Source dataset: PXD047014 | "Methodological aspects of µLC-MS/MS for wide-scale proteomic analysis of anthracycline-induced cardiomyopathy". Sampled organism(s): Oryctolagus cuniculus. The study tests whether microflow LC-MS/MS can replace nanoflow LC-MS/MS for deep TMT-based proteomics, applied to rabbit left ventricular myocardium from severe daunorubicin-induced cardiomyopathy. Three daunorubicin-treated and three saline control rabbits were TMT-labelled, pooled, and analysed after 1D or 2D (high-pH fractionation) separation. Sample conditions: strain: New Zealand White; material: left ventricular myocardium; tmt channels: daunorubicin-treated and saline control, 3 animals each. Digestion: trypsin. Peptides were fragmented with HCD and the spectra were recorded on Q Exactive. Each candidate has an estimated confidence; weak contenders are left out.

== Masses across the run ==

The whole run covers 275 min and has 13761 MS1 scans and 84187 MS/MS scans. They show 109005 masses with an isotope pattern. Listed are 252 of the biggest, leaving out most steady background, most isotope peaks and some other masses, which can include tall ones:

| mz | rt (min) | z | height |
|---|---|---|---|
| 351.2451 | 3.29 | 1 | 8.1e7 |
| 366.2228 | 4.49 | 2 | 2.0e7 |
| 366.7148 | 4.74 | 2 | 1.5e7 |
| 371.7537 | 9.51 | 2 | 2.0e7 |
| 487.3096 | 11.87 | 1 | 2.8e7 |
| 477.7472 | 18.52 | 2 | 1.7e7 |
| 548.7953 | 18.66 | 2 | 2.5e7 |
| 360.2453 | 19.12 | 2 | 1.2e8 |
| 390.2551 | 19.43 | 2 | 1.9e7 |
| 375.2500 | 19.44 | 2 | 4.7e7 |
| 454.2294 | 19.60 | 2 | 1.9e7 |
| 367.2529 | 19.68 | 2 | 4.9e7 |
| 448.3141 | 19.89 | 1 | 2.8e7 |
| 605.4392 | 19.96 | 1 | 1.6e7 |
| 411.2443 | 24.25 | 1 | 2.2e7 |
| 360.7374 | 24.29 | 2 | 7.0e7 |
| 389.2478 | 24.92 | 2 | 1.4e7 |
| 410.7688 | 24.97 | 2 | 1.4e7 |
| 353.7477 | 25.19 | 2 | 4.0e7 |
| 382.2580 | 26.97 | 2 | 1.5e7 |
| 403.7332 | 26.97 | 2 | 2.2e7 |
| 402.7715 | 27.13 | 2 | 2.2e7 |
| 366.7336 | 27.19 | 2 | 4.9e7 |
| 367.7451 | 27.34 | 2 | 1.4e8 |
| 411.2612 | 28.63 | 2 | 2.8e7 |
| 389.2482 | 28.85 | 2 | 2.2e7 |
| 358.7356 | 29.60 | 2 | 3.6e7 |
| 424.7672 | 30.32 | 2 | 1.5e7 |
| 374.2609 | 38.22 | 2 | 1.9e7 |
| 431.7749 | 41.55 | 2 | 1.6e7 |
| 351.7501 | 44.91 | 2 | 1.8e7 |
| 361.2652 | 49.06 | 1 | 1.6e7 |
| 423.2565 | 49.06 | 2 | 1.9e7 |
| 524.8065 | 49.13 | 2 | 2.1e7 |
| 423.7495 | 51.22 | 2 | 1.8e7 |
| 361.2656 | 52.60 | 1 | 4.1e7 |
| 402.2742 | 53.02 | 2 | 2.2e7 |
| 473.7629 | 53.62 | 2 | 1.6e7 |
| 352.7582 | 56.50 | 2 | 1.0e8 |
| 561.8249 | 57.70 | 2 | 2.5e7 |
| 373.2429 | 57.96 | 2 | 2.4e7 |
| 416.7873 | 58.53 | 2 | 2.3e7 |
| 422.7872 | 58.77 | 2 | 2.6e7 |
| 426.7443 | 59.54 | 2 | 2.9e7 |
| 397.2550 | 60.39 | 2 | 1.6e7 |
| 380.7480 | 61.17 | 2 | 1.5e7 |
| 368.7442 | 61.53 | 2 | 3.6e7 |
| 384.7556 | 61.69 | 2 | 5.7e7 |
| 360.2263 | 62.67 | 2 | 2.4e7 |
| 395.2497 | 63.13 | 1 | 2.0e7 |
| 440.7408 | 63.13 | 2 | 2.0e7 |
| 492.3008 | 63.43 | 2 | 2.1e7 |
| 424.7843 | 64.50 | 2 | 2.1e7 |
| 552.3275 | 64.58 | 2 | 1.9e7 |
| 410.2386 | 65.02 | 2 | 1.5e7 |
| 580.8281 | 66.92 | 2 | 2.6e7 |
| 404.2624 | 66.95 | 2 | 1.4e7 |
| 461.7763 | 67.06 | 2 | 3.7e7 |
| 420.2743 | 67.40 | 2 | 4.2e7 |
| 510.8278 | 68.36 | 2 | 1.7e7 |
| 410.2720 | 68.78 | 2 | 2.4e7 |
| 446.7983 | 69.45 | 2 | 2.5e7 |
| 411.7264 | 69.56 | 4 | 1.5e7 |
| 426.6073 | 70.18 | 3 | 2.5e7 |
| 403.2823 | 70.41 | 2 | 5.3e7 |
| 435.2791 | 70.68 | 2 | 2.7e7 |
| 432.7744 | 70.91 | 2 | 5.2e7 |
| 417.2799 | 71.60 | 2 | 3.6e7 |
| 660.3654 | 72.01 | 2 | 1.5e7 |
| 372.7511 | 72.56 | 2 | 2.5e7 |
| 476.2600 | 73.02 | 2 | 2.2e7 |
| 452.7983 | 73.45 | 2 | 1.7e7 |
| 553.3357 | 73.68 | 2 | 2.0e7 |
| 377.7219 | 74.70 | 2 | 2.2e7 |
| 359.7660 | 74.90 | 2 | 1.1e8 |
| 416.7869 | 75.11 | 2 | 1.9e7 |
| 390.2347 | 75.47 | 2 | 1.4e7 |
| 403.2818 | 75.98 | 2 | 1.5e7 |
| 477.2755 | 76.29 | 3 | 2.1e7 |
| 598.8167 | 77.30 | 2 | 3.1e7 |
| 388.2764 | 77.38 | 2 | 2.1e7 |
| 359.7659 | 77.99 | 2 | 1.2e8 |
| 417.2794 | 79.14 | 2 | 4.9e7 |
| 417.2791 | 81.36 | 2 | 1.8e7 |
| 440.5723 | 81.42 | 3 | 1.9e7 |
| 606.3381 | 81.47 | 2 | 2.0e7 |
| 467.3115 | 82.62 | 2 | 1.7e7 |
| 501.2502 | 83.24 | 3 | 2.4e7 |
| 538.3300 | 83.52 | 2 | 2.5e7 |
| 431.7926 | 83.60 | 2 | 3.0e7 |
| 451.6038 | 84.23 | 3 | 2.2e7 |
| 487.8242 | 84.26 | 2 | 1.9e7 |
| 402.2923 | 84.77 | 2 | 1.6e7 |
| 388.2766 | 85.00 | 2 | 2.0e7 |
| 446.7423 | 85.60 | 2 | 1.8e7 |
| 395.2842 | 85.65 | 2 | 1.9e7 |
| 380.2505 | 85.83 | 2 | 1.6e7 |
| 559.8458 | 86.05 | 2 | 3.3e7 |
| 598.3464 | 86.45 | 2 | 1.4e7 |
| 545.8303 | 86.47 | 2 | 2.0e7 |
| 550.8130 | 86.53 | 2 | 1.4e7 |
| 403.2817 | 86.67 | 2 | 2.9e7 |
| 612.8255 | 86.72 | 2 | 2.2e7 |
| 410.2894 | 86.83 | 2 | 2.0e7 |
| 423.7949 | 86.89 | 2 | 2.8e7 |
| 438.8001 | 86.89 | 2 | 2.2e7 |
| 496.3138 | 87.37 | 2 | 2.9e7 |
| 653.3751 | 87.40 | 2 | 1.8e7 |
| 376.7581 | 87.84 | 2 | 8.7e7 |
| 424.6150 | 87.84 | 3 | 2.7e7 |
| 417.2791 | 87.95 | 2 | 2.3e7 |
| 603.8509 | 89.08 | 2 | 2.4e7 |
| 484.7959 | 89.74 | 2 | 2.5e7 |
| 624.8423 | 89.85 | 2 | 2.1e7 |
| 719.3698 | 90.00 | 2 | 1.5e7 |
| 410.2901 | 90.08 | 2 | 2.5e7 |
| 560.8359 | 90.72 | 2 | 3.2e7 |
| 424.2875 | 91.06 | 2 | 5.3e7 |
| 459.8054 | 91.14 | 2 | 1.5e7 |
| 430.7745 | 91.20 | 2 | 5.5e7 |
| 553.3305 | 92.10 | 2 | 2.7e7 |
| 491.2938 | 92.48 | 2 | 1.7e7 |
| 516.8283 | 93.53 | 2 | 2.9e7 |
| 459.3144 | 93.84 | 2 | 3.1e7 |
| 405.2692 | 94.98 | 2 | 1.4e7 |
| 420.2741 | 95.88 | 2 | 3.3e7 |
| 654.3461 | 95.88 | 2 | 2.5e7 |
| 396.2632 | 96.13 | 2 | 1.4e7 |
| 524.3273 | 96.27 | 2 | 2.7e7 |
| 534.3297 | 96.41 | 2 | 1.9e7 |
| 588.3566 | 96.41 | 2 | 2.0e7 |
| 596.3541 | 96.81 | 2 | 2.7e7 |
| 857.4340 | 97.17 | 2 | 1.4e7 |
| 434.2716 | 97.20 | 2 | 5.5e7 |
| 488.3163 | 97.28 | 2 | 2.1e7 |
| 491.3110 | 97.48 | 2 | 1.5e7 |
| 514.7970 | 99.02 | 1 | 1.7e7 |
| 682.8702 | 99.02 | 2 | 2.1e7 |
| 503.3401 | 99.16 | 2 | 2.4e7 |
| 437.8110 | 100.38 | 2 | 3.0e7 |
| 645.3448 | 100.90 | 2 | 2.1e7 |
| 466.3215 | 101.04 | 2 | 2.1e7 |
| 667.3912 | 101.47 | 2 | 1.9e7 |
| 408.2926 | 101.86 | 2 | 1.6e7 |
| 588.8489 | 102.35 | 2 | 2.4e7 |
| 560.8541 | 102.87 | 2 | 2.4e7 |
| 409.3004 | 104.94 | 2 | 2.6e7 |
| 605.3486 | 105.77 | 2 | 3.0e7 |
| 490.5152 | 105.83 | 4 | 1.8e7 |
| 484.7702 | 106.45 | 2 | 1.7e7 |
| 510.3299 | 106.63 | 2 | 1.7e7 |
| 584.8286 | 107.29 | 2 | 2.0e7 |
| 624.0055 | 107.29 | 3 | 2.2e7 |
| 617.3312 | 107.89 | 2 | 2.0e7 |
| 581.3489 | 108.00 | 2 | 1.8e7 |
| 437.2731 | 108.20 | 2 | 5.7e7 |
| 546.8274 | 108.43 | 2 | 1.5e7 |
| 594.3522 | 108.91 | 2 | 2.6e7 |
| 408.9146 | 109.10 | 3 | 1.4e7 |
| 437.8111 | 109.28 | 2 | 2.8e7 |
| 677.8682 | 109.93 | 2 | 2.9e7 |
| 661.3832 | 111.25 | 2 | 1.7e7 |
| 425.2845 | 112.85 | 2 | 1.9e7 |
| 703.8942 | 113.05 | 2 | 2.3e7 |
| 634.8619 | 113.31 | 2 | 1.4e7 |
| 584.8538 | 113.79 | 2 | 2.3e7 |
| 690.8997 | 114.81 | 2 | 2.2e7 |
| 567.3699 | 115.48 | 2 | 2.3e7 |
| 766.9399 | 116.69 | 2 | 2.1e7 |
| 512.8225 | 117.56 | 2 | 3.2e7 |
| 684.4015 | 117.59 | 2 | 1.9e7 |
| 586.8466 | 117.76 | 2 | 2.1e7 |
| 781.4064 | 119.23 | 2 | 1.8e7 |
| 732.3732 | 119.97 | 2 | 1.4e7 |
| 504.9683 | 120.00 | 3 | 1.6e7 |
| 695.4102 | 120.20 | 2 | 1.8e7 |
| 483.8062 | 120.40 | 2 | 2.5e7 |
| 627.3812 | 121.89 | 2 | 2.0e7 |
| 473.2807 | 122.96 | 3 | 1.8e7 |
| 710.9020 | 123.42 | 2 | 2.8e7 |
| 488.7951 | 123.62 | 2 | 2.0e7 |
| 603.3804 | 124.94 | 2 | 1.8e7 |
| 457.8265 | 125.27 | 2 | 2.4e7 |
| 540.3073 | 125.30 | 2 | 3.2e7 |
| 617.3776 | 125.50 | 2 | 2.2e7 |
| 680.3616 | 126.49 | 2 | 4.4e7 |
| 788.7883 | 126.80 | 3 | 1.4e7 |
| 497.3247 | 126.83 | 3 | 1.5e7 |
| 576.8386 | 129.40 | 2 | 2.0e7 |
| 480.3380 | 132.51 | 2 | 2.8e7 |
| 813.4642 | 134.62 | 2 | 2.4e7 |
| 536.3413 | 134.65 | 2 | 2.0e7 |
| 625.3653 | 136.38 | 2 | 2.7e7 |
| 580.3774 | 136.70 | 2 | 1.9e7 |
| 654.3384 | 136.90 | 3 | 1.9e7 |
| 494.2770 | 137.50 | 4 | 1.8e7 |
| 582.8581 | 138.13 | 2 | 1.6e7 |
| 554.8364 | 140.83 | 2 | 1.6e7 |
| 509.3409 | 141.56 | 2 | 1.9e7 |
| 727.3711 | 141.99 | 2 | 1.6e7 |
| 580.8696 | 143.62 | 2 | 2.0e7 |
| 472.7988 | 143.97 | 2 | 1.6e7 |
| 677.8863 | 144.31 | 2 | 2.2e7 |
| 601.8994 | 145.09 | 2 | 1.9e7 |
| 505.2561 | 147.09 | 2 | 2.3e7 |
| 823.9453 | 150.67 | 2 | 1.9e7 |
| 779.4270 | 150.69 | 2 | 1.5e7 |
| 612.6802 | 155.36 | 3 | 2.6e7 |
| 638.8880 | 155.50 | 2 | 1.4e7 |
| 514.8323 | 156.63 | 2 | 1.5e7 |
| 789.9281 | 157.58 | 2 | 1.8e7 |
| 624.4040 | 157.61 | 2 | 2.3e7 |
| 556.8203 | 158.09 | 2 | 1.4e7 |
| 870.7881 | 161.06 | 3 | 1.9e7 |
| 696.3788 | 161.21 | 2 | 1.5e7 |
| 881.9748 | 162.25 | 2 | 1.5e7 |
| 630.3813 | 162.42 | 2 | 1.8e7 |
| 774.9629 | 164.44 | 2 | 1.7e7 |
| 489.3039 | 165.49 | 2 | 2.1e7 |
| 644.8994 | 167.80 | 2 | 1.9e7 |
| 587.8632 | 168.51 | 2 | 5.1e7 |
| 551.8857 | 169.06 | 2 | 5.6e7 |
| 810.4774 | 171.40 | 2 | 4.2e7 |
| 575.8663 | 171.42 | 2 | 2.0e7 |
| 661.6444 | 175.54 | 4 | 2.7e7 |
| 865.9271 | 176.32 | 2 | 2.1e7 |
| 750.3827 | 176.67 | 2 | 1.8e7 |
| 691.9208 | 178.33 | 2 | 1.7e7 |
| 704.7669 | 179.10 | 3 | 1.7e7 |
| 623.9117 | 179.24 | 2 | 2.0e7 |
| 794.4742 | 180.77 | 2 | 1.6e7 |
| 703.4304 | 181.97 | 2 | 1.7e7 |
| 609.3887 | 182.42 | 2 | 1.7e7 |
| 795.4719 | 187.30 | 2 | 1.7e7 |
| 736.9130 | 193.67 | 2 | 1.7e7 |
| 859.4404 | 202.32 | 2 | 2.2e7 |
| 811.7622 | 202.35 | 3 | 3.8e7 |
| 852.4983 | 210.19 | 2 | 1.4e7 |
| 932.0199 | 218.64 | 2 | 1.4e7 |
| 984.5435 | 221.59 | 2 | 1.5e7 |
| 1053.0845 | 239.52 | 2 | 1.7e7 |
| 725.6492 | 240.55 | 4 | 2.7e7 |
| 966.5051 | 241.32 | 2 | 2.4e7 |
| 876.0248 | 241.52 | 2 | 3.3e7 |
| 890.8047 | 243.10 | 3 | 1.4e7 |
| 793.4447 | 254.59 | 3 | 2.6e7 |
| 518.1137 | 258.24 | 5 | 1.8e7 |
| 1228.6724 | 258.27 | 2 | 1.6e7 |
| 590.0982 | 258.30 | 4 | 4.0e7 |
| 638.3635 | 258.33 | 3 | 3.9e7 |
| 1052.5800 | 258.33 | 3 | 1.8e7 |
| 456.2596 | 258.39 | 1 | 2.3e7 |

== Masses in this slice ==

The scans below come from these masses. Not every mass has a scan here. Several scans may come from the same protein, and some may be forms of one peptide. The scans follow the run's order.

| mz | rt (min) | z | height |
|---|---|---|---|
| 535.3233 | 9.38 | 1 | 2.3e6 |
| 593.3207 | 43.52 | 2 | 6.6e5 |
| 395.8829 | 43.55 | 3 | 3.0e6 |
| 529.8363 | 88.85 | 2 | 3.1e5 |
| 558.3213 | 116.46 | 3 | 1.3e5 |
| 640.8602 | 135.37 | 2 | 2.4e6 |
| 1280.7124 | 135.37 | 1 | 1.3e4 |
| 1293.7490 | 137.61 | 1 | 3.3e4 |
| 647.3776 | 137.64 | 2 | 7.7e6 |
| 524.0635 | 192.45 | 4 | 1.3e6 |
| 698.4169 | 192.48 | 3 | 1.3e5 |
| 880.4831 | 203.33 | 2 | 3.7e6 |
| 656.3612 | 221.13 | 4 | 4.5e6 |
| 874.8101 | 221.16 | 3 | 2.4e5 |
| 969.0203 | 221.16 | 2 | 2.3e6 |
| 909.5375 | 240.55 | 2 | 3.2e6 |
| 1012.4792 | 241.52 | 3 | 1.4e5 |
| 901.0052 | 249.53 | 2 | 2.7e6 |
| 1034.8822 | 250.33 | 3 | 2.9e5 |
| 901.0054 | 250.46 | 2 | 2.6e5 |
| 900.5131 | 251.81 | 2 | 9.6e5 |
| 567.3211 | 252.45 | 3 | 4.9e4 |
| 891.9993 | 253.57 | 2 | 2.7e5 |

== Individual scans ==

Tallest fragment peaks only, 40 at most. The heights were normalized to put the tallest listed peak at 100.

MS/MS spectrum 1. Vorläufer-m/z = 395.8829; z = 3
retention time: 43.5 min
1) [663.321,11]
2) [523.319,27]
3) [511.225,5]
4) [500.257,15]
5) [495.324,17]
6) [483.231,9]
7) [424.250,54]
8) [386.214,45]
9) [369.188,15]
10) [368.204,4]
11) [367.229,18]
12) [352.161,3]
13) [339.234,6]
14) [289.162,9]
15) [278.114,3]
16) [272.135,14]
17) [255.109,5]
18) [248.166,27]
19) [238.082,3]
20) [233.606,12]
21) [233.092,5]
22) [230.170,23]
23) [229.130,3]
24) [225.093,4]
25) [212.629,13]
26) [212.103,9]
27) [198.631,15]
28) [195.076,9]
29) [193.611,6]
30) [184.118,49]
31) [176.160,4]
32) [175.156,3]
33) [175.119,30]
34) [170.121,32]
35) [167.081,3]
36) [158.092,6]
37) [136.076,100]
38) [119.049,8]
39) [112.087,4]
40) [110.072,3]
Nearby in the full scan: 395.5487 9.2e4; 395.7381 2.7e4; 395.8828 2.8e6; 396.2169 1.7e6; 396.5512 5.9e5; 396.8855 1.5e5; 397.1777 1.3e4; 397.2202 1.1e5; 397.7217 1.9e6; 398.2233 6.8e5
Best candidate: [TMT6plex]-HGVYNPNR
Estimated probability: 0.99
Alternative assignments: nothing close
Identified fragments:
immonium H: 110.072
immonium R-NH3: 112.087
immonium Y: 136.076
y1-NH3: 158.092
y1: 175.119
b1++: 184.118
y3++: 193.611
NP internal: 212.103
b2++: 212.629
tag ion: 230.170
y2-NH3: 272.135
YN internal: 278.114
y2: 289.162
a1: 339.234
b1: 367.229
y3-H2O: 368.204
y3-NH3: 369.188
y3: 386.214
b2: 424.250
y4-NH3: 483.231
a3: 495.324
y4: 500.257
b3: 523.319
y5: 663.321

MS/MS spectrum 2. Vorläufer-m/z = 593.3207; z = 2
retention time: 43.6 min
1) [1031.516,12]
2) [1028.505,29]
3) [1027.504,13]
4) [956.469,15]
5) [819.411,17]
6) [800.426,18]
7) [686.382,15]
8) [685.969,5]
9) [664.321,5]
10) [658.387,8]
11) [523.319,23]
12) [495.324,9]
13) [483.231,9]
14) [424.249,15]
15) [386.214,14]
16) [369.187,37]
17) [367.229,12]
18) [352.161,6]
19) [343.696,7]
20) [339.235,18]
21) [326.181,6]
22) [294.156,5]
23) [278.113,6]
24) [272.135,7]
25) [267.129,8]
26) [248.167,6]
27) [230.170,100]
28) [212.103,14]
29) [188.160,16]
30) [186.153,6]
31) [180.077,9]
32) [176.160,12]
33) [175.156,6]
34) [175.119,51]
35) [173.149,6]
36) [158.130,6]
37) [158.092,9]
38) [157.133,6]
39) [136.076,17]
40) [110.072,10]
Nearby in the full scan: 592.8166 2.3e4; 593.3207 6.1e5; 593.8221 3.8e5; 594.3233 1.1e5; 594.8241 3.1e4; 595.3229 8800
The same neutral mass as scan 1, at another charge and at about the same time. Shared peaks include scan 1's b1, b2, b3, y1 and y3.
Best candidate: [TMT6plex]-HGVYNPNR
Estimated probability: 0.99
Alternative assignments: nothing close
Identified fragments:
immonium H: 110.072
immonium Y: 136.076
y1-NH3: 158.092
y1: 175.119
NP internal: 212.103
tag ion: 230.170
y2-NH3: 272.135
YN internal: 278.113
a1: 339.235
b4++: 343.696
b1: 367.229
y3-NH3: 369.187
y3: 386.214
b2: 424.249
y4-NH3: 483.231
a3: 495.324
b3: 523.319
a4: 658.387
b4: 686.382
b5: 800.426
y7: 819.411

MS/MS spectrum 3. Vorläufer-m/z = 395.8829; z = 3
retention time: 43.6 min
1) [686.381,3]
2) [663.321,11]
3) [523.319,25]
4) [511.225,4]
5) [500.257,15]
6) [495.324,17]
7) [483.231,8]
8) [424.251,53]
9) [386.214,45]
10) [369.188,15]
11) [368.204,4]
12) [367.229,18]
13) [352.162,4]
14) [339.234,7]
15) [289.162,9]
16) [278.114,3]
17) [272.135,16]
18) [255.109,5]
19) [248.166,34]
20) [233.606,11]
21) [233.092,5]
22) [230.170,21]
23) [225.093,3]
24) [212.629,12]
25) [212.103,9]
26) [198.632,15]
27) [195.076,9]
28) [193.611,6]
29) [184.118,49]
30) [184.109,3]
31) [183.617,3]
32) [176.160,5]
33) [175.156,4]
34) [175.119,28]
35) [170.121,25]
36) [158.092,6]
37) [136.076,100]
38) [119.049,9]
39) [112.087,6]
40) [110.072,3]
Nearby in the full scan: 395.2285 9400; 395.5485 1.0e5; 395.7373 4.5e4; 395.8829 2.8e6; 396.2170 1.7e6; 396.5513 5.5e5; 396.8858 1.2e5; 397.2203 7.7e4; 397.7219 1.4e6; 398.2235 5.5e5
The same precursor as scan 1 and at about the same time. The peaks in common include that scan's b2++, b3, y1, y2, y3, y3++, y4 and y5.
Best candidate: [TMT6plex]-HGVYNPNR
Estimated probability: 0.99
Alternative assignments: nothing close
Identified fragments:
immonium H: 110.072
immonium R-NH3: 112.087
immonium Y: 136.076
y1-NH3: 158.092
y1: 175.119
NP-CO internal: 184.109
b1++: 184.118
y3++: 193.611
NP internal: 212.103
b2++: 212.629
tag ion: 230.170
y2-NH3: 272.135
YN internal: 278.114
y2: 289.162
a1: 339.234
b1: 367.229
y3-H2O: 368.204
y3-NH3: 369.188
y3: 386.214
b2: 424.251
y4-NH3: 483.231
a3: 495.324
y4: 500.257
b3: 523.319
y5: 663.321
b4: 686.381

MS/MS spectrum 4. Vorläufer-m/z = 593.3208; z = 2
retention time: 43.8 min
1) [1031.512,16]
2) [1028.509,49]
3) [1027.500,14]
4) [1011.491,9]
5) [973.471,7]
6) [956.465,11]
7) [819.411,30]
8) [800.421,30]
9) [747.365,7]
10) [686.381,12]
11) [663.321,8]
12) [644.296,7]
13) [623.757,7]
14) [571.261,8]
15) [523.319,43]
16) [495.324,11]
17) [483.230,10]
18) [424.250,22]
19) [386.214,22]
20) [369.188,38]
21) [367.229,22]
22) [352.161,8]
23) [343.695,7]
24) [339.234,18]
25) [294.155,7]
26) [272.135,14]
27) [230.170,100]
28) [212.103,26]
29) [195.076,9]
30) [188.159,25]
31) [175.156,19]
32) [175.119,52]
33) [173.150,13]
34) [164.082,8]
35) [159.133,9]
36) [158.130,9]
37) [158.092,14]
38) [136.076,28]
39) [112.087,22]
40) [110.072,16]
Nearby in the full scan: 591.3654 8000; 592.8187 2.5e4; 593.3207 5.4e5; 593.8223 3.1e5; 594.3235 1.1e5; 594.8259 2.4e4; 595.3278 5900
The same neutral mass as scan 1, at another charge and at about the same time. The peaks in common include scan 1's b1, b2, b3, y1, y3 and y5.
Best candidate: [TMT6plex]-HGVYNPNR
Estimated probability: 0.99
Alternative assignments: nothing close
Identified fragments:
immonium H: 110.072
immonium R-NH3: 112.087
immonium Y: 136.076
y1-NH3: 158.092
y1: 175.119
NP internal: 212.103
tag ion: 230.170
y2-NH3: 272.135
a1: 339.234
b4++: 343.695
b1: 367.229
y3-NH3: 369.188
y3: 386.214
b2: 424.250
y4-NH3: 483.230
a3: 495.324
b3: 523.319
y5: 663.321
b4: 686.381
b5: 800.421
y7: 819.411

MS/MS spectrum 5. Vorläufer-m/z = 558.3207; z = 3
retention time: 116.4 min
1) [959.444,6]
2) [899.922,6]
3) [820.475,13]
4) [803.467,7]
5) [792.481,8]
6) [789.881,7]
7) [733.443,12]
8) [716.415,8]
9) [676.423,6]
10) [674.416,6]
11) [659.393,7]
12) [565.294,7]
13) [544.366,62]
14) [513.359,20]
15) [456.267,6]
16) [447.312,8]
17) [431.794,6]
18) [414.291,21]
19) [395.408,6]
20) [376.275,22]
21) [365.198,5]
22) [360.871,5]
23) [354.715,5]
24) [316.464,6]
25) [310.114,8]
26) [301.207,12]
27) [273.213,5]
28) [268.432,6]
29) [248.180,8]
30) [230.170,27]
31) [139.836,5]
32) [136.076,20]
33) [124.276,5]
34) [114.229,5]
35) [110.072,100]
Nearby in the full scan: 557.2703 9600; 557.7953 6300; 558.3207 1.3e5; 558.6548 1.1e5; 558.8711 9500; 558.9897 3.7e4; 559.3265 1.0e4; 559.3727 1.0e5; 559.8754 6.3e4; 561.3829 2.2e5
Best candidate: [TMT6plex]-ALVYGSHGDPAK[TMT6plex]
Estimated probability: 0.99
Alternative assignments: nothing close
Identified fragments:
immonium H: 110.072
immonium Y: 136.076
tag ion: 230.170
a1: 273.213
b1: 301.207
HGD internal: 310.114
y1: 376.275
b2: 414.291
y2: 447.312
b3: 513.359
y3: 544.366
b9++: 565.294
y4: 659.393
b4: 676.423
y5: 716.415
b5: 733.443
a6: 792.481
b6: 820.475

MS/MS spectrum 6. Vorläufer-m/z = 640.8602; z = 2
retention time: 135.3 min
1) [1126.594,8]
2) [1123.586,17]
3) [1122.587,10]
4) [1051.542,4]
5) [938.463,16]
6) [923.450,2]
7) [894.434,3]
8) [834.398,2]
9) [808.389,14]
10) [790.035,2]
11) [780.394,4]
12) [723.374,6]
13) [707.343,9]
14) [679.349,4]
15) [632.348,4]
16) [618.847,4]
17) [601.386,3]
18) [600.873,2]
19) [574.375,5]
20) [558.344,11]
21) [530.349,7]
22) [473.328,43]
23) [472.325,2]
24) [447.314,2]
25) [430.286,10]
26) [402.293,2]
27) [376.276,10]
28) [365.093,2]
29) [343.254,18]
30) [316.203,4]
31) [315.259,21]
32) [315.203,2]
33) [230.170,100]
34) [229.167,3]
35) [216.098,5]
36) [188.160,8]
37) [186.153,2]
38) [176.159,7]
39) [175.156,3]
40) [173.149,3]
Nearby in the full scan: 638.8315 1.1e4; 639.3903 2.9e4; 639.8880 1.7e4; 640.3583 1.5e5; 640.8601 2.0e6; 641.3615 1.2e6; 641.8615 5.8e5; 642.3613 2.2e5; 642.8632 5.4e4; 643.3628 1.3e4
Best candidate: [TMT6plex]-ISQC[Methylthio]TPK[TMT6plex]
Estimated probability: 0.99
Alternative assignments: nothing close
Identified fragments:
SQ internal: 216.098
tag ion: 230.170
a1: 315.259
b1: 343.254
SQC[Methylthio] internal: 365.093
y1: 376.276
a2: 402.293
b2: 430.286
y2: 473.328
a3: 530.349
b3: 558.344
y3: 574.375
prec-NH3++: 632.348
a4: 679.349
b4: 707.343
y4: 723.374
a5: 780.394
b5: 808.389
y5-NH3: 834.398
y6: 938.463

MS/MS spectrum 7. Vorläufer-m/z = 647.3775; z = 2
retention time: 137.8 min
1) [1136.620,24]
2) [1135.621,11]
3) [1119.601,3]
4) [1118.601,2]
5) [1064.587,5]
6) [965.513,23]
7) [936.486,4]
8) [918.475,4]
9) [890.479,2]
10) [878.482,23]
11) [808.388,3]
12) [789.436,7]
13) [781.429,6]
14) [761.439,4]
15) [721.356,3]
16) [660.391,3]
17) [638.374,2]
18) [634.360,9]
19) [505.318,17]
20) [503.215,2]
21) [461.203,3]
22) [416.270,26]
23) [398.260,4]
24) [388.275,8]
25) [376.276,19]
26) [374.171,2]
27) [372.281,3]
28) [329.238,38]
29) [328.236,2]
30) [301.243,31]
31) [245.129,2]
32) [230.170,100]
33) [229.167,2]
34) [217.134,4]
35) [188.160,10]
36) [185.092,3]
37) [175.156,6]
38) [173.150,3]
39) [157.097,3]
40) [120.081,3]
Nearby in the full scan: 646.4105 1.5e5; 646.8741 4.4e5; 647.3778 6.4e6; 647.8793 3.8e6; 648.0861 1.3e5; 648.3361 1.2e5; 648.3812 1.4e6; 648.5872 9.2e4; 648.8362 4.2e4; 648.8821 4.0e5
Best candidate: [TMT6plex]-VSPFEEK[TMT6plex]
Estimated probability: 0.99
Alternative assignments: nothing close
Identified fragments:
immonium F: 120.081
SP-CO internal: 157.097
SP internal: 185.092
PF-CO internal: 217.134
tag ion: 230.170
PF internal: 245.129
a1: 301.243
b1: 329.238
PFE internal: 374.171
y1: 376.276
a2: 388.275
b2-H2O: 398.260
b2: 416.270
SPFE internal: 461.203
PFEE internal: 503.215
y2: 505.318
y3: 634.360
prec-H2O++: 638.374
b4: 660.391
a5: 761.439
y4: 781.429
b5: 789.436
y5: 878.482
a6: 890.479
b6: 918.475
y6: 965.513

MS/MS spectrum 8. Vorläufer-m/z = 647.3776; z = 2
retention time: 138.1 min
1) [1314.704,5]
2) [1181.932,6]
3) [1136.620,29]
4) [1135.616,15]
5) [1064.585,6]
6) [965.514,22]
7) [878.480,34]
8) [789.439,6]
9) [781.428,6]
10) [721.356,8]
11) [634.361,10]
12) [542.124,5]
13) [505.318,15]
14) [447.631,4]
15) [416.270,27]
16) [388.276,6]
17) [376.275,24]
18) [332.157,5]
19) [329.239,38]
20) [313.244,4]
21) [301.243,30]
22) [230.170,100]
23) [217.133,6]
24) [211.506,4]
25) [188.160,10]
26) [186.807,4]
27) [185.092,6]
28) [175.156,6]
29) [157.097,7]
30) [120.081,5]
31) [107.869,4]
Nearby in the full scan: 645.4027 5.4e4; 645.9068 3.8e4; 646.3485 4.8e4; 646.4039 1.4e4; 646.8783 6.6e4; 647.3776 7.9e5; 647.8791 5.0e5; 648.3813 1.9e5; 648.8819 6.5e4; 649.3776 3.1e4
Same precursor as scan 7 and at about the same time. Shared peaks include scan 7's b2, b5, y1, y2, y3, y4, y5 and y6.
Best candidate: [TMT6plex]-VSPFEEK[TMT6plex]
Estimated probability: 0.99
Alternative assignments: nothing close
Identified fragments:
immonium F: 120.081
SP-CO internal: 157.097
SP internal: 185.092
tag ion: 230.170
a1: 301.243
b1: 329.239
y1: 376.275
a2: 388.276
b2: 416.270
y2: 505.318
y3: 634.361
y4: 781.428
b5: 789.439
y5: 878.480
y6: 965.514

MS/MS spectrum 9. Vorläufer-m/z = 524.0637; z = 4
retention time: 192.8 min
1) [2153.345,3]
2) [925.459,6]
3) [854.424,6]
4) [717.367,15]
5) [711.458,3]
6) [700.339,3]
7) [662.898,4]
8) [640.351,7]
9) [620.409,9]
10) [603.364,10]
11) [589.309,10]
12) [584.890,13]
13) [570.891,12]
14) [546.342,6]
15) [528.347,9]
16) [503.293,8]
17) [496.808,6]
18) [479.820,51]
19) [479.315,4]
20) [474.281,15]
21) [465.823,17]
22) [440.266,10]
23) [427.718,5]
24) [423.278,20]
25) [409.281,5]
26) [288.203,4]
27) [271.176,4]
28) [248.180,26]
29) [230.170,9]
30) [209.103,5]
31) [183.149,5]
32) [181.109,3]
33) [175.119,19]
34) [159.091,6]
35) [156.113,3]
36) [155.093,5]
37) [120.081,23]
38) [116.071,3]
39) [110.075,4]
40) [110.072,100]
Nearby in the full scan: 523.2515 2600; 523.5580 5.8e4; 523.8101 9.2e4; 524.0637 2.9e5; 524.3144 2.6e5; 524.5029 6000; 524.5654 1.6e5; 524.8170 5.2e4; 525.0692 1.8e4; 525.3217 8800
Best candidate: [TMT6plex]-QQAVLLK[TMT6plex]HQERER
Estimated probability: 0.90
Alternative assignments: nothing close
Identified fragments:
immonium H: 110.072
y1: 175.119
tag ion: 230.170
y6++: 427.718
y4: 589.309
b7++: 620.409
y8++: 662.898
y5-NH3: 700.339
y5: 717.367
y6: 854.424

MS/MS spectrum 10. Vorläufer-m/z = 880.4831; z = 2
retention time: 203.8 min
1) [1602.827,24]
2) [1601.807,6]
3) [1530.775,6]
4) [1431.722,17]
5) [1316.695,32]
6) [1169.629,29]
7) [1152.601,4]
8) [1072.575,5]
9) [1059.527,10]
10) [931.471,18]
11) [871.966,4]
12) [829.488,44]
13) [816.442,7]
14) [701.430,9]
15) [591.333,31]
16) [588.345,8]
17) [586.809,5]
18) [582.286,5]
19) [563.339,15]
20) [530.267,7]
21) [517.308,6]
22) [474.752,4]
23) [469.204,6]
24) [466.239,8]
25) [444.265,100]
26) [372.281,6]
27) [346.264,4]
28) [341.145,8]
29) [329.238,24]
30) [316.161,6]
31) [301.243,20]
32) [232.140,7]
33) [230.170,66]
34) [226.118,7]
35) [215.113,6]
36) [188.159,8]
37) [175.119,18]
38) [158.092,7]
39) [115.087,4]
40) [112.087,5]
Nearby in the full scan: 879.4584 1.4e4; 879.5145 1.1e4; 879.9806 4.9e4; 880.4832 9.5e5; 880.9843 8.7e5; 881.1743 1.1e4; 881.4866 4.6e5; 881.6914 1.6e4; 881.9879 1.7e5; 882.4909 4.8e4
Best candidate: [TMT6plex]-VDFPQDQLAALTGR
Estimated probability: 0.99
Alternative assignments: nothing close
Identified fragments:
immonium R-NH3: 112.087
y1-NH3: 158.092
y1: 175.119
y2-NH3: 215.113
PQ internal: 226.118
tag ion: 230.170
y2: 232.140
a1: 301.243
y3-NH3: 316.161
b1: 329.238
PQD internal: 341.145
b2: 444.265
PQDQ internal: 469.204
y5: 517.308
a3: 563.339
PQDQL internal: 582.286
y6: 588.345
b3: 591.333
y7: 701.430
b5: 816.442
y8: 829.488
prec-NH3++: 871.966
b6: 931.471
b7: 1059.527
y10: 1072.575
y11-NH3: 1152.601
y11: 1169.629
y12: 1316.695
y13: 1431.722

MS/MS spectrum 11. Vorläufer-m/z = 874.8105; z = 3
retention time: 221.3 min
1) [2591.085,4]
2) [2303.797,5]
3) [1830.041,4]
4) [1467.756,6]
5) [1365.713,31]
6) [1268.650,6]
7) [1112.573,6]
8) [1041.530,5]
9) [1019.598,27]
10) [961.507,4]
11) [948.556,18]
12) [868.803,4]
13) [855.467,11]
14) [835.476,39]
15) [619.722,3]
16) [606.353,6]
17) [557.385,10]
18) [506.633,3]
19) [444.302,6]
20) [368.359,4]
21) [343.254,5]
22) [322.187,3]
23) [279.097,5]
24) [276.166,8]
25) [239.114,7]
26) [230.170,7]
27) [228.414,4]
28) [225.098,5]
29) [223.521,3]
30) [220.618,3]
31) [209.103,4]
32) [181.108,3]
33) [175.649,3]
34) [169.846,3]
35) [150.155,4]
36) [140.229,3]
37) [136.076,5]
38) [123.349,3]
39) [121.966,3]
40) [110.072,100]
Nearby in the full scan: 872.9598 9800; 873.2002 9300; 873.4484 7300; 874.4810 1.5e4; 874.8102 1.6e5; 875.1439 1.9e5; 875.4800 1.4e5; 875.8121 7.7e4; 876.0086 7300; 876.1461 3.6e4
Best candidate: [TMT6plex]-LTLYDIAHTPGVAADLSHIETR
Estimated probability: 0.99
Alternative assignments: nothing close
Identified fragments:
immonium H: 110.072
immonium Y: 136.076
AH-CO internal: 181.108
AH internal: 209.103
SH internal: 225.098
tag ion: 230.170
HT internal: 239.114
y2: 276.166
YD internal: 279.097
IAH internal: 322.187
b1: 343.254
b2: 444.302
b3: 557.385
b5: 835.476
y7: 855.467
prec-H2O+++: 868.803
b6: 948.556
b7: 1019.598
y9: 1041.530
y10: 1112.573
y12: 1268.650
y13: 1365.713

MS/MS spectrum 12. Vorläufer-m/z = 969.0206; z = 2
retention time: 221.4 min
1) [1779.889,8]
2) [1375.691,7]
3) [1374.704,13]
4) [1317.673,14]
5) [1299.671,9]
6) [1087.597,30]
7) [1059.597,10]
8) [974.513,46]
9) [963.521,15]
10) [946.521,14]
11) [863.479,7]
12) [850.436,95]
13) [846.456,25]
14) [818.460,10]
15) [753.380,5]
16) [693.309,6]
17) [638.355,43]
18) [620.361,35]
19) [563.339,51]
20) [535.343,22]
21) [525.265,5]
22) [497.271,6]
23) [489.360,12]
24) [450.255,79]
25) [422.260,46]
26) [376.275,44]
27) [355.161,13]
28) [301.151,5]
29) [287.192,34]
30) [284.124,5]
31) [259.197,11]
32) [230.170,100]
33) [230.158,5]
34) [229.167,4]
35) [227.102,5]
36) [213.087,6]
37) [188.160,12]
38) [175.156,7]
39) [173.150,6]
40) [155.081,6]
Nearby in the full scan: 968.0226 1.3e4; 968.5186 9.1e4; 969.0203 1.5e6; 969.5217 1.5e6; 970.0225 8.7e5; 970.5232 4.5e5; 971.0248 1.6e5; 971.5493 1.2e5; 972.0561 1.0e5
Best candidate: [TMT6plex]-GYLGPEQLPDC[Methylthio]LK[TMT6plex]
Estimated probability: 0.99
Alternative assignments: nothing close
Identified fragments:
GP internal: 155.081
PD internal: 213.087
PE internal: 227.102
tag ion: 230.170
a1: 259.197
GPE internal: 284.124
b1: 287.192
PEQ internal: 355.161
y1: 376.275
a2: 422.260
b2: 450.255
y2: 489.360
a3: 535.343
b3: 563.339
b4: 620.361
y3: 638.355
y4: 753.380
a6: 818.460
b6: 846.456
y5: 850.436
a7: 946.521
y6: 963.521
b7: 974.513
a8: 1059.597
b8: 1087.597
b10: 1299.671
y9: 1317.673
y10: 1374.704

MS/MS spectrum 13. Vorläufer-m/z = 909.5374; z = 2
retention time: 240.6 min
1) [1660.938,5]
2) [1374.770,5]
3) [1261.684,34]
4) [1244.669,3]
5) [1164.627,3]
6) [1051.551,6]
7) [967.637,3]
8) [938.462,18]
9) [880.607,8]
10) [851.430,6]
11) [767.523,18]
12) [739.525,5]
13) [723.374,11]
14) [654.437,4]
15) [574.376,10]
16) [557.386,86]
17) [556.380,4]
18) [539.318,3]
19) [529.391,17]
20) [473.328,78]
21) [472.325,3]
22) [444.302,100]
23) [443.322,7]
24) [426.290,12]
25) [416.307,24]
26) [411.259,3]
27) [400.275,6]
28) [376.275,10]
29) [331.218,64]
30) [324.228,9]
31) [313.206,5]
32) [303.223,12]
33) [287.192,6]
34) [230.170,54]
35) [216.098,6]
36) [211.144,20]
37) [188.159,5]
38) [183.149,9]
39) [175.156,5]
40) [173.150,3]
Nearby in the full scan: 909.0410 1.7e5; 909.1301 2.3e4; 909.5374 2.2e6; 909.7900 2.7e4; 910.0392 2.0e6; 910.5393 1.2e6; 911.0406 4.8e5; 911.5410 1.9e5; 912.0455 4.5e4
Against scan 6, this peptide measures about 537.35 Da heavier. Shared peaks include that scan's y1, y2, y3, y4 and y6. Moved by the same mass: scan 6's b1 to 880.607 (b6 here), b2 to 967.637 (b7 here).
Best candidate: [TMT6plex]-TIIPLISQC[Methylthio]TPK[TMT6plex]
Estimated probability: 0.99
Alternative assignments: nothing close
Identified fragments:
IP-CO internal: 183.149
IP internal: 211.144
SQ internal: 216.098
tag ion: 230.170
a1: 303.223
IIP internal: 324.228
b1: 331.218
y1: 376.275
PLIS internal: 411.259
a2: 416.307
b2-H2O: 426.290
b2: 444.302
y2: 473.328
a3: 529.391
PLISQ internal: 539.318
b3: 557.386
y3: 574.376
b4: 654.437
y4: 723.374
a5: 739.525
b5: 767.523
y5: 851.430
b6: 880.607
y6: 938.462
b7: 967.637
y7: 1051.551
y8: 1164.627
y9: 1261.684
y10: 1374.770

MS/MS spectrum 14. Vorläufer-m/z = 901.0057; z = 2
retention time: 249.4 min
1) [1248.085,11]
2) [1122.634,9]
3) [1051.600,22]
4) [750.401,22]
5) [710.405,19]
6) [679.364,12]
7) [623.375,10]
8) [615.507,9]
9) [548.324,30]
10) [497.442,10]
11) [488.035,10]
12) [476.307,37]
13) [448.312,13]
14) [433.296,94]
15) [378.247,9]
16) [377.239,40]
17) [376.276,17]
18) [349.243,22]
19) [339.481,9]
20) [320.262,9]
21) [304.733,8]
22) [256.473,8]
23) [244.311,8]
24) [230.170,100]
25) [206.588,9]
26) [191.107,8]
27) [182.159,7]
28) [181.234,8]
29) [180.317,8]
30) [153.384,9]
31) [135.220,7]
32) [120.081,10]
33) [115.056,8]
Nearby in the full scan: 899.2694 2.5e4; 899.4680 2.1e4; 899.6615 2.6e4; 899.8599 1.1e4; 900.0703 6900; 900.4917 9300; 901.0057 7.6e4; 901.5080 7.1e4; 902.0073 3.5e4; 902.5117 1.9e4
Best candidate: [TMT6plex]-FVFSLLDAMN[Deamidated]GK[TMT6plex]
Estimated probability: 0.99
Alternative assignments: nothing close
Identified fragments:
immonium F: 120.081
tag ion: 230.170
a1: 349.243
y1: 376.276
b1: 377.239
y2: 433.296
a2: 448.312
b2: 476.307
y3: 548.324
b3: 623.375
y4: 679.364
b4: 710.405
y5: 750.401
b7: 1051.600
b8: 1122.634

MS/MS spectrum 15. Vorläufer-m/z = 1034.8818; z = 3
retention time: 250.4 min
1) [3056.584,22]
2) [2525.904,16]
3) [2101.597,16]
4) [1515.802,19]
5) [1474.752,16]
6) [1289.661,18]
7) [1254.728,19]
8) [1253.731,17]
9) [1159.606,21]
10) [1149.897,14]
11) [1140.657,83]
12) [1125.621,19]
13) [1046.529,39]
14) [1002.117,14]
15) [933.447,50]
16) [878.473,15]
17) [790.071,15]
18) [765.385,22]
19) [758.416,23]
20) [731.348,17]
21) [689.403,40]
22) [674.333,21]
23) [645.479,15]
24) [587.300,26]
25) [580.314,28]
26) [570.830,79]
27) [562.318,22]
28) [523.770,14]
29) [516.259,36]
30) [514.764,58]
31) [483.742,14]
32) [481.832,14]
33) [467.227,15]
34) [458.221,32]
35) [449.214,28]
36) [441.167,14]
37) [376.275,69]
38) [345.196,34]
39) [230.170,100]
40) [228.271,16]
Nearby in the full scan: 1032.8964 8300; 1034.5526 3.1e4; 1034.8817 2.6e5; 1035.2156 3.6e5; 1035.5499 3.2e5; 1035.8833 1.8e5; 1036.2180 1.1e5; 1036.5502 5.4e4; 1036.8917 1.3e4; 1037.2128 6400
Best candidate: [TMT6plex]-DGNASGTTLLEALDC[Methylthio]ILPPTRPTDK[TMT6plex]
Estimated probability: 0.99
Alternative assignments: nothing close
Identified fragments:
tag ion: 230.170
b1: 345.196
y1: 376.275
b3: 516.259
y8-NH3++: 562.318
y8++: 570.830
b4: 587.300
b5: 674.333
y4: 689.403
b6: 731.348
y11++: 758.416
b8: 933.447
b9: 1046.529
y8: 1140.657
b10: 1159.606
y9: 1253.731
y9 M+1: 1254.728
y11: 1515.802

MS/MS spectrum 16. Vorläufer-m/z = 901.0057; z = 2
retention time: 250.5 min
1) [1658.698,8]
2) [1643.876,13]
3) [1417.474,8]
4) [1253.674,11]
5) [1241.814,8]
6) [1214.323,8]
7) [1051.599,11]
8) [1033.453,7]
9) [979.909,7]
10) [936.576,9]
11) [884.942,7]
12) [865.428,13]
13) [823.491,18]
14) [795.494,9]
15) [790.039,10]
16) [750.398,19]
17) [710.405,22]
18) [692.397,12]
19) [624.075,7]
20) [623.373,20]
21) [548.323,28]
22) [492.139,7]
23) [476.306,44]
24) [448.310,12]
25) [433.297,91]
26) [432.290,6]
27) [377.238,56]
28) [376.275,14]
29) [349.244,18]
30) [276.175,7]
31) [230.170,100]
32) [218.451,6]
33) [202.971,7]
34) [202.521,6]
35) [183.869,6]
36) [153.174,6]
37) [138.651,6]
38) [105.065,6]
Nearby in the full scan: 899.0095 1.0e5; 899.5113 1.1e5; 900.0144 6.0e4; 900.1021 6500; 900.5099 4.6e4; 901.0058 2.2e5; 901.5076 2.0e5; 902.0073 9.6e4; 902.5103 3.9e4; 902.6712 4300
The same precursor as scan 14. Recurring here: that scan's b2, b3, b4, b7, y1, y2, y3 and y5.
Best candidate: [TMT6plex]-FVFSLLDAMN[Deamidated]GK[TMT6plex]
Estimated probability: 0.99
Alternative assignments: nothing close
Identified fragments:
tag ion: 230.170
a1: 349.244
y1: 376.275
b1: 377.238
y2: 433.297
a2: 448.310
b2: 476.306
y3: 548.323
b3: 623.373
b4-H2O: 692.397
b4: 710.405
y5: 750.398
a5: 795.494
b5: 823.491
y6: 865.428
b6: 936.576
b7: 1051.599
b9: 1253.674

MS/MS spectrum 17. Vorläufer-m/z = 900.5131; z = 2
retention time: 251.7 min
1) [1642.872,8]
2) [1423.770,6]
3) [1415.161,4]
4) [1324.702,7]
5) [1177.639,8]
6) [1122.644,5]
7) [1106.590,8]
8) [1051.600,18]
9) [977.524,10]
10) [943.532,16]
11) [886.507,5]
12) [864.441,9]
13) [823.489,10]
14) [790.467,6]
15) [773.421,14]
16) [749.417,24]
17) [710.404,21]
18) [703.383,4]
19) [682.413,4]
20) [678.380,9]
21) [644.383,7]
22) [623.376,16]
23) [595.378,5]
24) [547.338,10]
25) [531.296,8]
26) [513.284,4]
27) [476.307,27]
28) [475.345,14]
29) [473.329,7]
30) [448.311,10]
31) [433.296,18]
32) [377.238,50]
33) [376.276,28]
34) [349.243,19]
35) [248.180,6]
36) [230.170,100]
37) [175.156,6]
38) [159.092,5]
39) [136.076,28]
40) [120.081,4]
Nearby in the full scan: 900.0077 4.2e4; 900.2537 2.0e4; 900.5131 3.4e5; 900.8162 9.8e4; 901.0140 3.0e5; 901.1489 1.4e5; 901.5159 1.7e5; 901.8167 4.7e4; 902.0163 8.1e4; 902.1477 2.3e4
Relative to scan 14, the neutral mass is about 0.99 Da lighter. Shared peaks include that scan's b1, b2, b3, b4, b7, b8, y1 and y2. Shifted by that mass: that scan's y3 to 547.338, y4 to 678.380, y5 to 749.417.
Best candidate: [TMT6plex]-FVFSLLDAMNGK[TMT6plex]
Estimated probability: 0.99
Alternative assignments: nothing close
Identified fragments:
immonium F: 120.081
tag ion: 230.170
a1: 349.243
y1: 376.276
b1: 377.238
y2: 433.296
a2: 448.311
b2: 476.307
y3: 547.338
a3: 595.378
b3: 623.376
y4: 678.380
a4: 682.413
y11-H2O++: 703.383
b4: 710.404
y5: 749.417
b5: 823.489
y6: 864.441
y7: 977.524
b7: 1051.600
b8: 1122.644
y9: 1177.639
y10: 1324.702
y11: 1423.770

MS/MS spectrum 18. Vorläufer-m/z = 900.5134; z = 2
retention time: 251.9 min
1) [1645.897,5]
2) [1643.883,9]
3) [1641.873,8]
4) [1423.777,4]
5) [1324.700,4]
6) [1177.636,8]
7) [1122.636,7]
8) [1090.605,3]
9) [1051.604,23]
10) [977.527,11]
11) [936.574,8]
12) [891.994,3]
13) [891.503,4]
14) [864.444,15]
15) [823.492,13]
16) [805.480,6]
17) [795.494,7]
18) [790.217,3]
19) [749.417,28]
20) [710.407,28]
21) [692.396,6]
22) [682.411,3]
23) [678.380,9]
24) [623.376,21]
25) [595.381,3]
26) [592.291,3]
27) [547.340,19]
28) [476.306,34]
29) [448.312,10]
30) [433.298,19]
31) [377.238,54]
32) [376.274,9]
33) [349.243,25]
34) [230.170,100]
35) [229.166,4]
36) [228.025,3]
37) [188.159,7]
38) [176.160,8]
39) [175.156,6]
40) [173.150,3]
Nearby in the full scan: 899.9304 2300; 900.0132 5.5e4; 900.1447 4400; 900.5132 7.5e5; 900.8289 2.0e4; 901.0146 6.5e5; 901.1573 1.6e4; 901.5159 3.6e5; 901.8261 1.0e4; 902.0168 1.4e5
The same precursor as scan 17 and at about the same time. Recurring here: scan 17's y3, y4, y5, y6, y7, y9, y10 and y11.
Best candidate: [TMT6plex]-FVFSLLDAMNGK[TMT6plex]
Estimated probability: 0.99
Alternative assignments: nothing close
Identified fragments:
tag ion: 230.170
a1: 349.243
y1: 376.274
b1: 377.238
y2: 433.298
a2: 448.312
b2: 476.306
y3: 547.340
a3: 595.381
b3: 623.376
y4: 678.380
a4: 682.411
b4-H2O: 692.396
b4: 710.407
y5: 749.417
a5: 795.494
b5-H2O: 805.480
b5: 823.492
y6: 864.444
prec-H2O++: 891.503
prec-NH3++: 891.994
b6: 936.574
y7: 977.527
b7: 1051.604
y8: 1090.605
b8: 1122.636
y9: 1177.636
y10: 1324.700
y11: 1423.777

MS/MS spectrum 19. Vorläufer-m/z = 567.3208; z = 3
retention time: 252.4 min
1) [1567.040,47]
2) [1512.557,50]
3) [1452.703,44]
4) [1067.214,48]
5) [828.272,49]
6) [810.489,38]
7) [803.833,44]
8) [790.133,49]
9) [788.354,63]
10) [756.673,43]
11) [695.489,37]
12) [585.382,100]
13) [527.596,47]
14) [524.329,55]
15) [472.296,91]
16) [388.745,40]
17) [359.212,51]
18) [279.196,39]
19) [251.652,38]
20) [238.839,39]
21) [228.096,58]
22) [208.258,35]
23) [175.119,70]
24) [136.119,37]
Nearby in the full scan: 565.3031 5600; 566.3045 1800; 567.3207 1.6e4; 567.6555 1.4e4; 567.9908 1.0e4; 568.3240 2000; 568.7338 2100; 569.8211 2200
Best candidate: [TMT6plex]-ELILTLC[Methylthio]DLVHR
Estimated probability: 0.99
Alternative assignments: nothing close
Identified fragments:
y1: 175.119
b1: 359.212
b2: 472.296
y4: 524.329
b3: 585.382
y6: 788.354

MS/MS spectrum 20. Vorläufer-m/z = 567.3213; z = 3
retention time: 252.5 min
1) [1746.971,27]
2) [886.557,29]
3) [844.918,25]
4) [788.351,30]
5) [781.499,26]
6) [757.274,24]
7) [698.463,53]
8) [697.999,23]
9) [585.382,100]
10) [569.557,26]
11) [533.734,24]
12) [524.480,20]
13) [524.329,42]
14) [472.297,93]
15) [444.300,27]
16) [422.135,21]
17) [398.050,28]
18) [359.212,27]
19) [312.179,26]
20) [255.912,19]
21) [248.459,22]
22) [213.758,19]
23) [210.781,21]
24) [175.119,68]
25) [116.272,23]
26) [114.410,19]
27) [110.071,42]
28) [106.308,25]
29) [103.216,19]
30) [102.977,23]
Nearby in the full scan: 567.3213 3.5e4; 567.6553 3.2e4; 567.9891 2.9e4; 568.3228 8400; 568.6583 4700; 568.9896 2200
The same precursor as scan 19 and at about the same time. Recurring here: that scan's b1, b2, b3, y1, y4 and y6.
Best candidate: [TMT6plex]-ELILTLC[Methylthio]DLVHR
Estimated probability: 0.99
Alternative assignments: nothing close
Identified fragments:
immonium H: 110.071
y1: 175.119
y2: 312.179
b1: 359.212
a2: 444.300
b2: 472.297
y4: 524.329
b3: 585.382
b4: 698.463
b5-H2O: 781.499
y6: 788.351

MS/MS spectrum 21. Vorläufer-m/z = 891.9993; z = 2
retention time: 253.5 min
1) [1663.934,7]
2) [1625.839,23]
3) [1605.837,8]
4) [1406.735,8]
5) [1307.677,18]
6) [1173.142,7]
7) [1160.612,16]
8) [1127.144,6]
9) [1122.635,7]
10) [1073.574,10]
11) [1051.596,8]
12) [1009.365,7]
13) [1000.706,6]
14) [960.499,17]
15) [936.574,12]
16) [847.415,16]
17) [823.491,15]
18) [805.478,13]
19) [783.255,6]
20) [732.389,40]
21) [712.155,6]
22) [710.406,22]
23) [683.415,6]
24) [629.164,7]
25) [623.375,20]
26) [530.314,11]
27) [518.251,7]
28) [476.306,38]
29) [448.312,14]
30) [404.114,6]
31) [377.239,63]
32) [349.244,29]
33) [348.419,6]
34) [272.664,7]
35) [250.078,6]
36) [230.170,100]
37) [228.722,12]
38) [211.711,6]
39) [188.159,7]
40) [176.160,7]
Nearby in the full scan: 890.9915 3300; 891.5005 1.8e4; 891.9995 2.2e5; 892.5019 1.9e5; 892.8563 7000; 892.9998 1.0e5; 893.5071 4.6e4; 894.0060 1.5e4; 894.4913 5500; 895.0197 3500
Relative to scan 17, this peptide measures about 17.03 Da lighter. Shared peaks include scan 17's b1, b2, b3, b4, b5, b7 and b8. Shifted by that mass: that scan's y3 to 530.314, y5 to 732.389, y6 to 847.415, y7 to 960.499, y9 to 1160.612.
Best candidate: [TMT6plex]-FVFSLLDAMN[Ammonia-loss]GK[TMT6plex]
Estimated probability: 0.70
Alternative assignments: none of these (0.30)
Identified fragments:
tag ion: 230.170
a1: 349.244
b1: 377.239
a2: 448.312
b2: 476.306
y3: 530.314
b3: 623.375
b4: 710.406
y5: 732.389
b5-H2O: 805.478
b5: 823.491
y6: 847.415
b6: 936.574
y7: 960.499
b7: 1051.596
y8: 1073.574
b8: 1122.635
y9: 1160.612
y10: 1307.677
y11: 1406.735

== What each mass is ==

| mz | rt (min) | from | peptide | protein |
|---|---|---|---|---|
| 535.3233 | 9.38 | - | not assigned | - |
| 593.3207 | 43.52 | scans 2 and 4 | [TMT6plex]-HGVYNPNR | MDH2 |
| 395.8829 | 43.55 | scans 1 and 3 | [TMT6plex]-HGVYNPNR | MDH2 |
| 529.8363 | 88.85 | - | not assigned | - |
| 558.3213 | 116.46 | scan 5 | [TMT6plex]-ALVYGSHGDPAK[TMT6plex] | MECR |
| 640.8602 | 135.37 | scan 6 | [TMT6plex]-ISQC[Methylthio]TPK[TMT6plex] | MDH2 |
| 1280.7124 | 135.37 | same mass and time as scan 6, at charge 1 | [TMT6plex]-ISQC[Methylthio]TPK[TMT6plex] | MDH2 |
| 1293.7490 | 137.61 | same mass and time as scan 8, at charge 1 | [TMT6plex]-VSPFEEK[TMT6plex] | MDH2 |
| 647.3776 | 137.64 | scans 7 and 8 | [TMT6plex]-VSPFEEK[TMT6plex] | MDH2 |
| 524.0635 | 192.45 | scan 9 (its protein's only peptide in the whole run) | [TMT6plex]-QQAVLLK[TMT6plex]HQERER | BAZ2B (rests on one peptide) |
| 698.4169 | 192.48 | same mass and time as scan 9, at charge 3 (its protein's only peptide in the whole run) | [TMT6plex]-QQAVLLK[TMT6plex]HQERER | BAZ2B (rests on one peptide) |
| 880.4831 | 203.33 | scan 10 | [TMT6plex]-VDFPQDQLAALTGR | MDH2 |
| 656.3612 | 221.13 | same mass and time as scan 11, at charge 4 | [TMT6plex]-LTLYDIAHTPGVAADLSHIETR | MDH2 |
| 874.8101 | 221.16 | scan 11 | [TMT6plex]-LTLYDIAHTPGVAADLSHIETR | MDH2 |
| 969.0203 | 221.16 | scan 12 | [TMT6plex]-GYLGPEQLPDC[Methylthio]LK[TMT6plex] | MDH2 |
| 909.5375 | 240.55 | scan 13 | [TMT6plex]-TIIPLISQC[Methylthio]TPK[TMT6plex] | MDH2 |
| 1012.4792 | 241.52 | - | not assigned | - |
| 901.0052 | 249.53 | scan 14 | [TMT6plex]-FVFSLLDAMN[Deamidated]GK[TMT6plex] | MDH2 |
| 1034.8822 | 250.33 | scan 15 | [TMT6plex]-DGNASGTTLLEALDC[Methylthio]ILPPTRPTDK[TMT6plex] | EEF1A1 |
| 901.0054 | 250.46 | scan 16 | [TMT6plex]-FVFSLLDAMN[Deamidated]GK[TMT6plex] | MDH2 |
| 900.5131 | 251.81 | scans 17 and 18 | [TMT6plex]-FVFSLLDAMNGK[TMT6plex] | MDH2 |
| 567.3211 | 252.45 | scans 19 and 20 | [TMT6plex]-ELILTLC[Methylthio]DLVHR | MECR |
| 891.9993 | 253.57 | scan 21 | [TMT6plex]-FVFSLLDAMN[Ammonia-loss]GK[TMT6plex] (uncertain) | MDH2, if the peptide is right |

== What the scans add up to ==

- Scans 1, 2, 3, 4, 6, 7, 8, 10, 11, 12, 13, 14, 16, 17 and 18: 8 peptides of Malate dehydrogenase (MDH2, U3KMH9). These scans cover residues 53-74, 79-91, 158-165, 204-229, 258-269 and 308-314 of its 384 residues. Scan 21 may belong here too.
- Scans 5, 19 and 20: 2 peptides of Enoyl-[acyl-carrier-protein] reductase, mitochondrial (MECR, G1T3S4). These scans cover residues 58-69 and 339-350 of its 386 residues.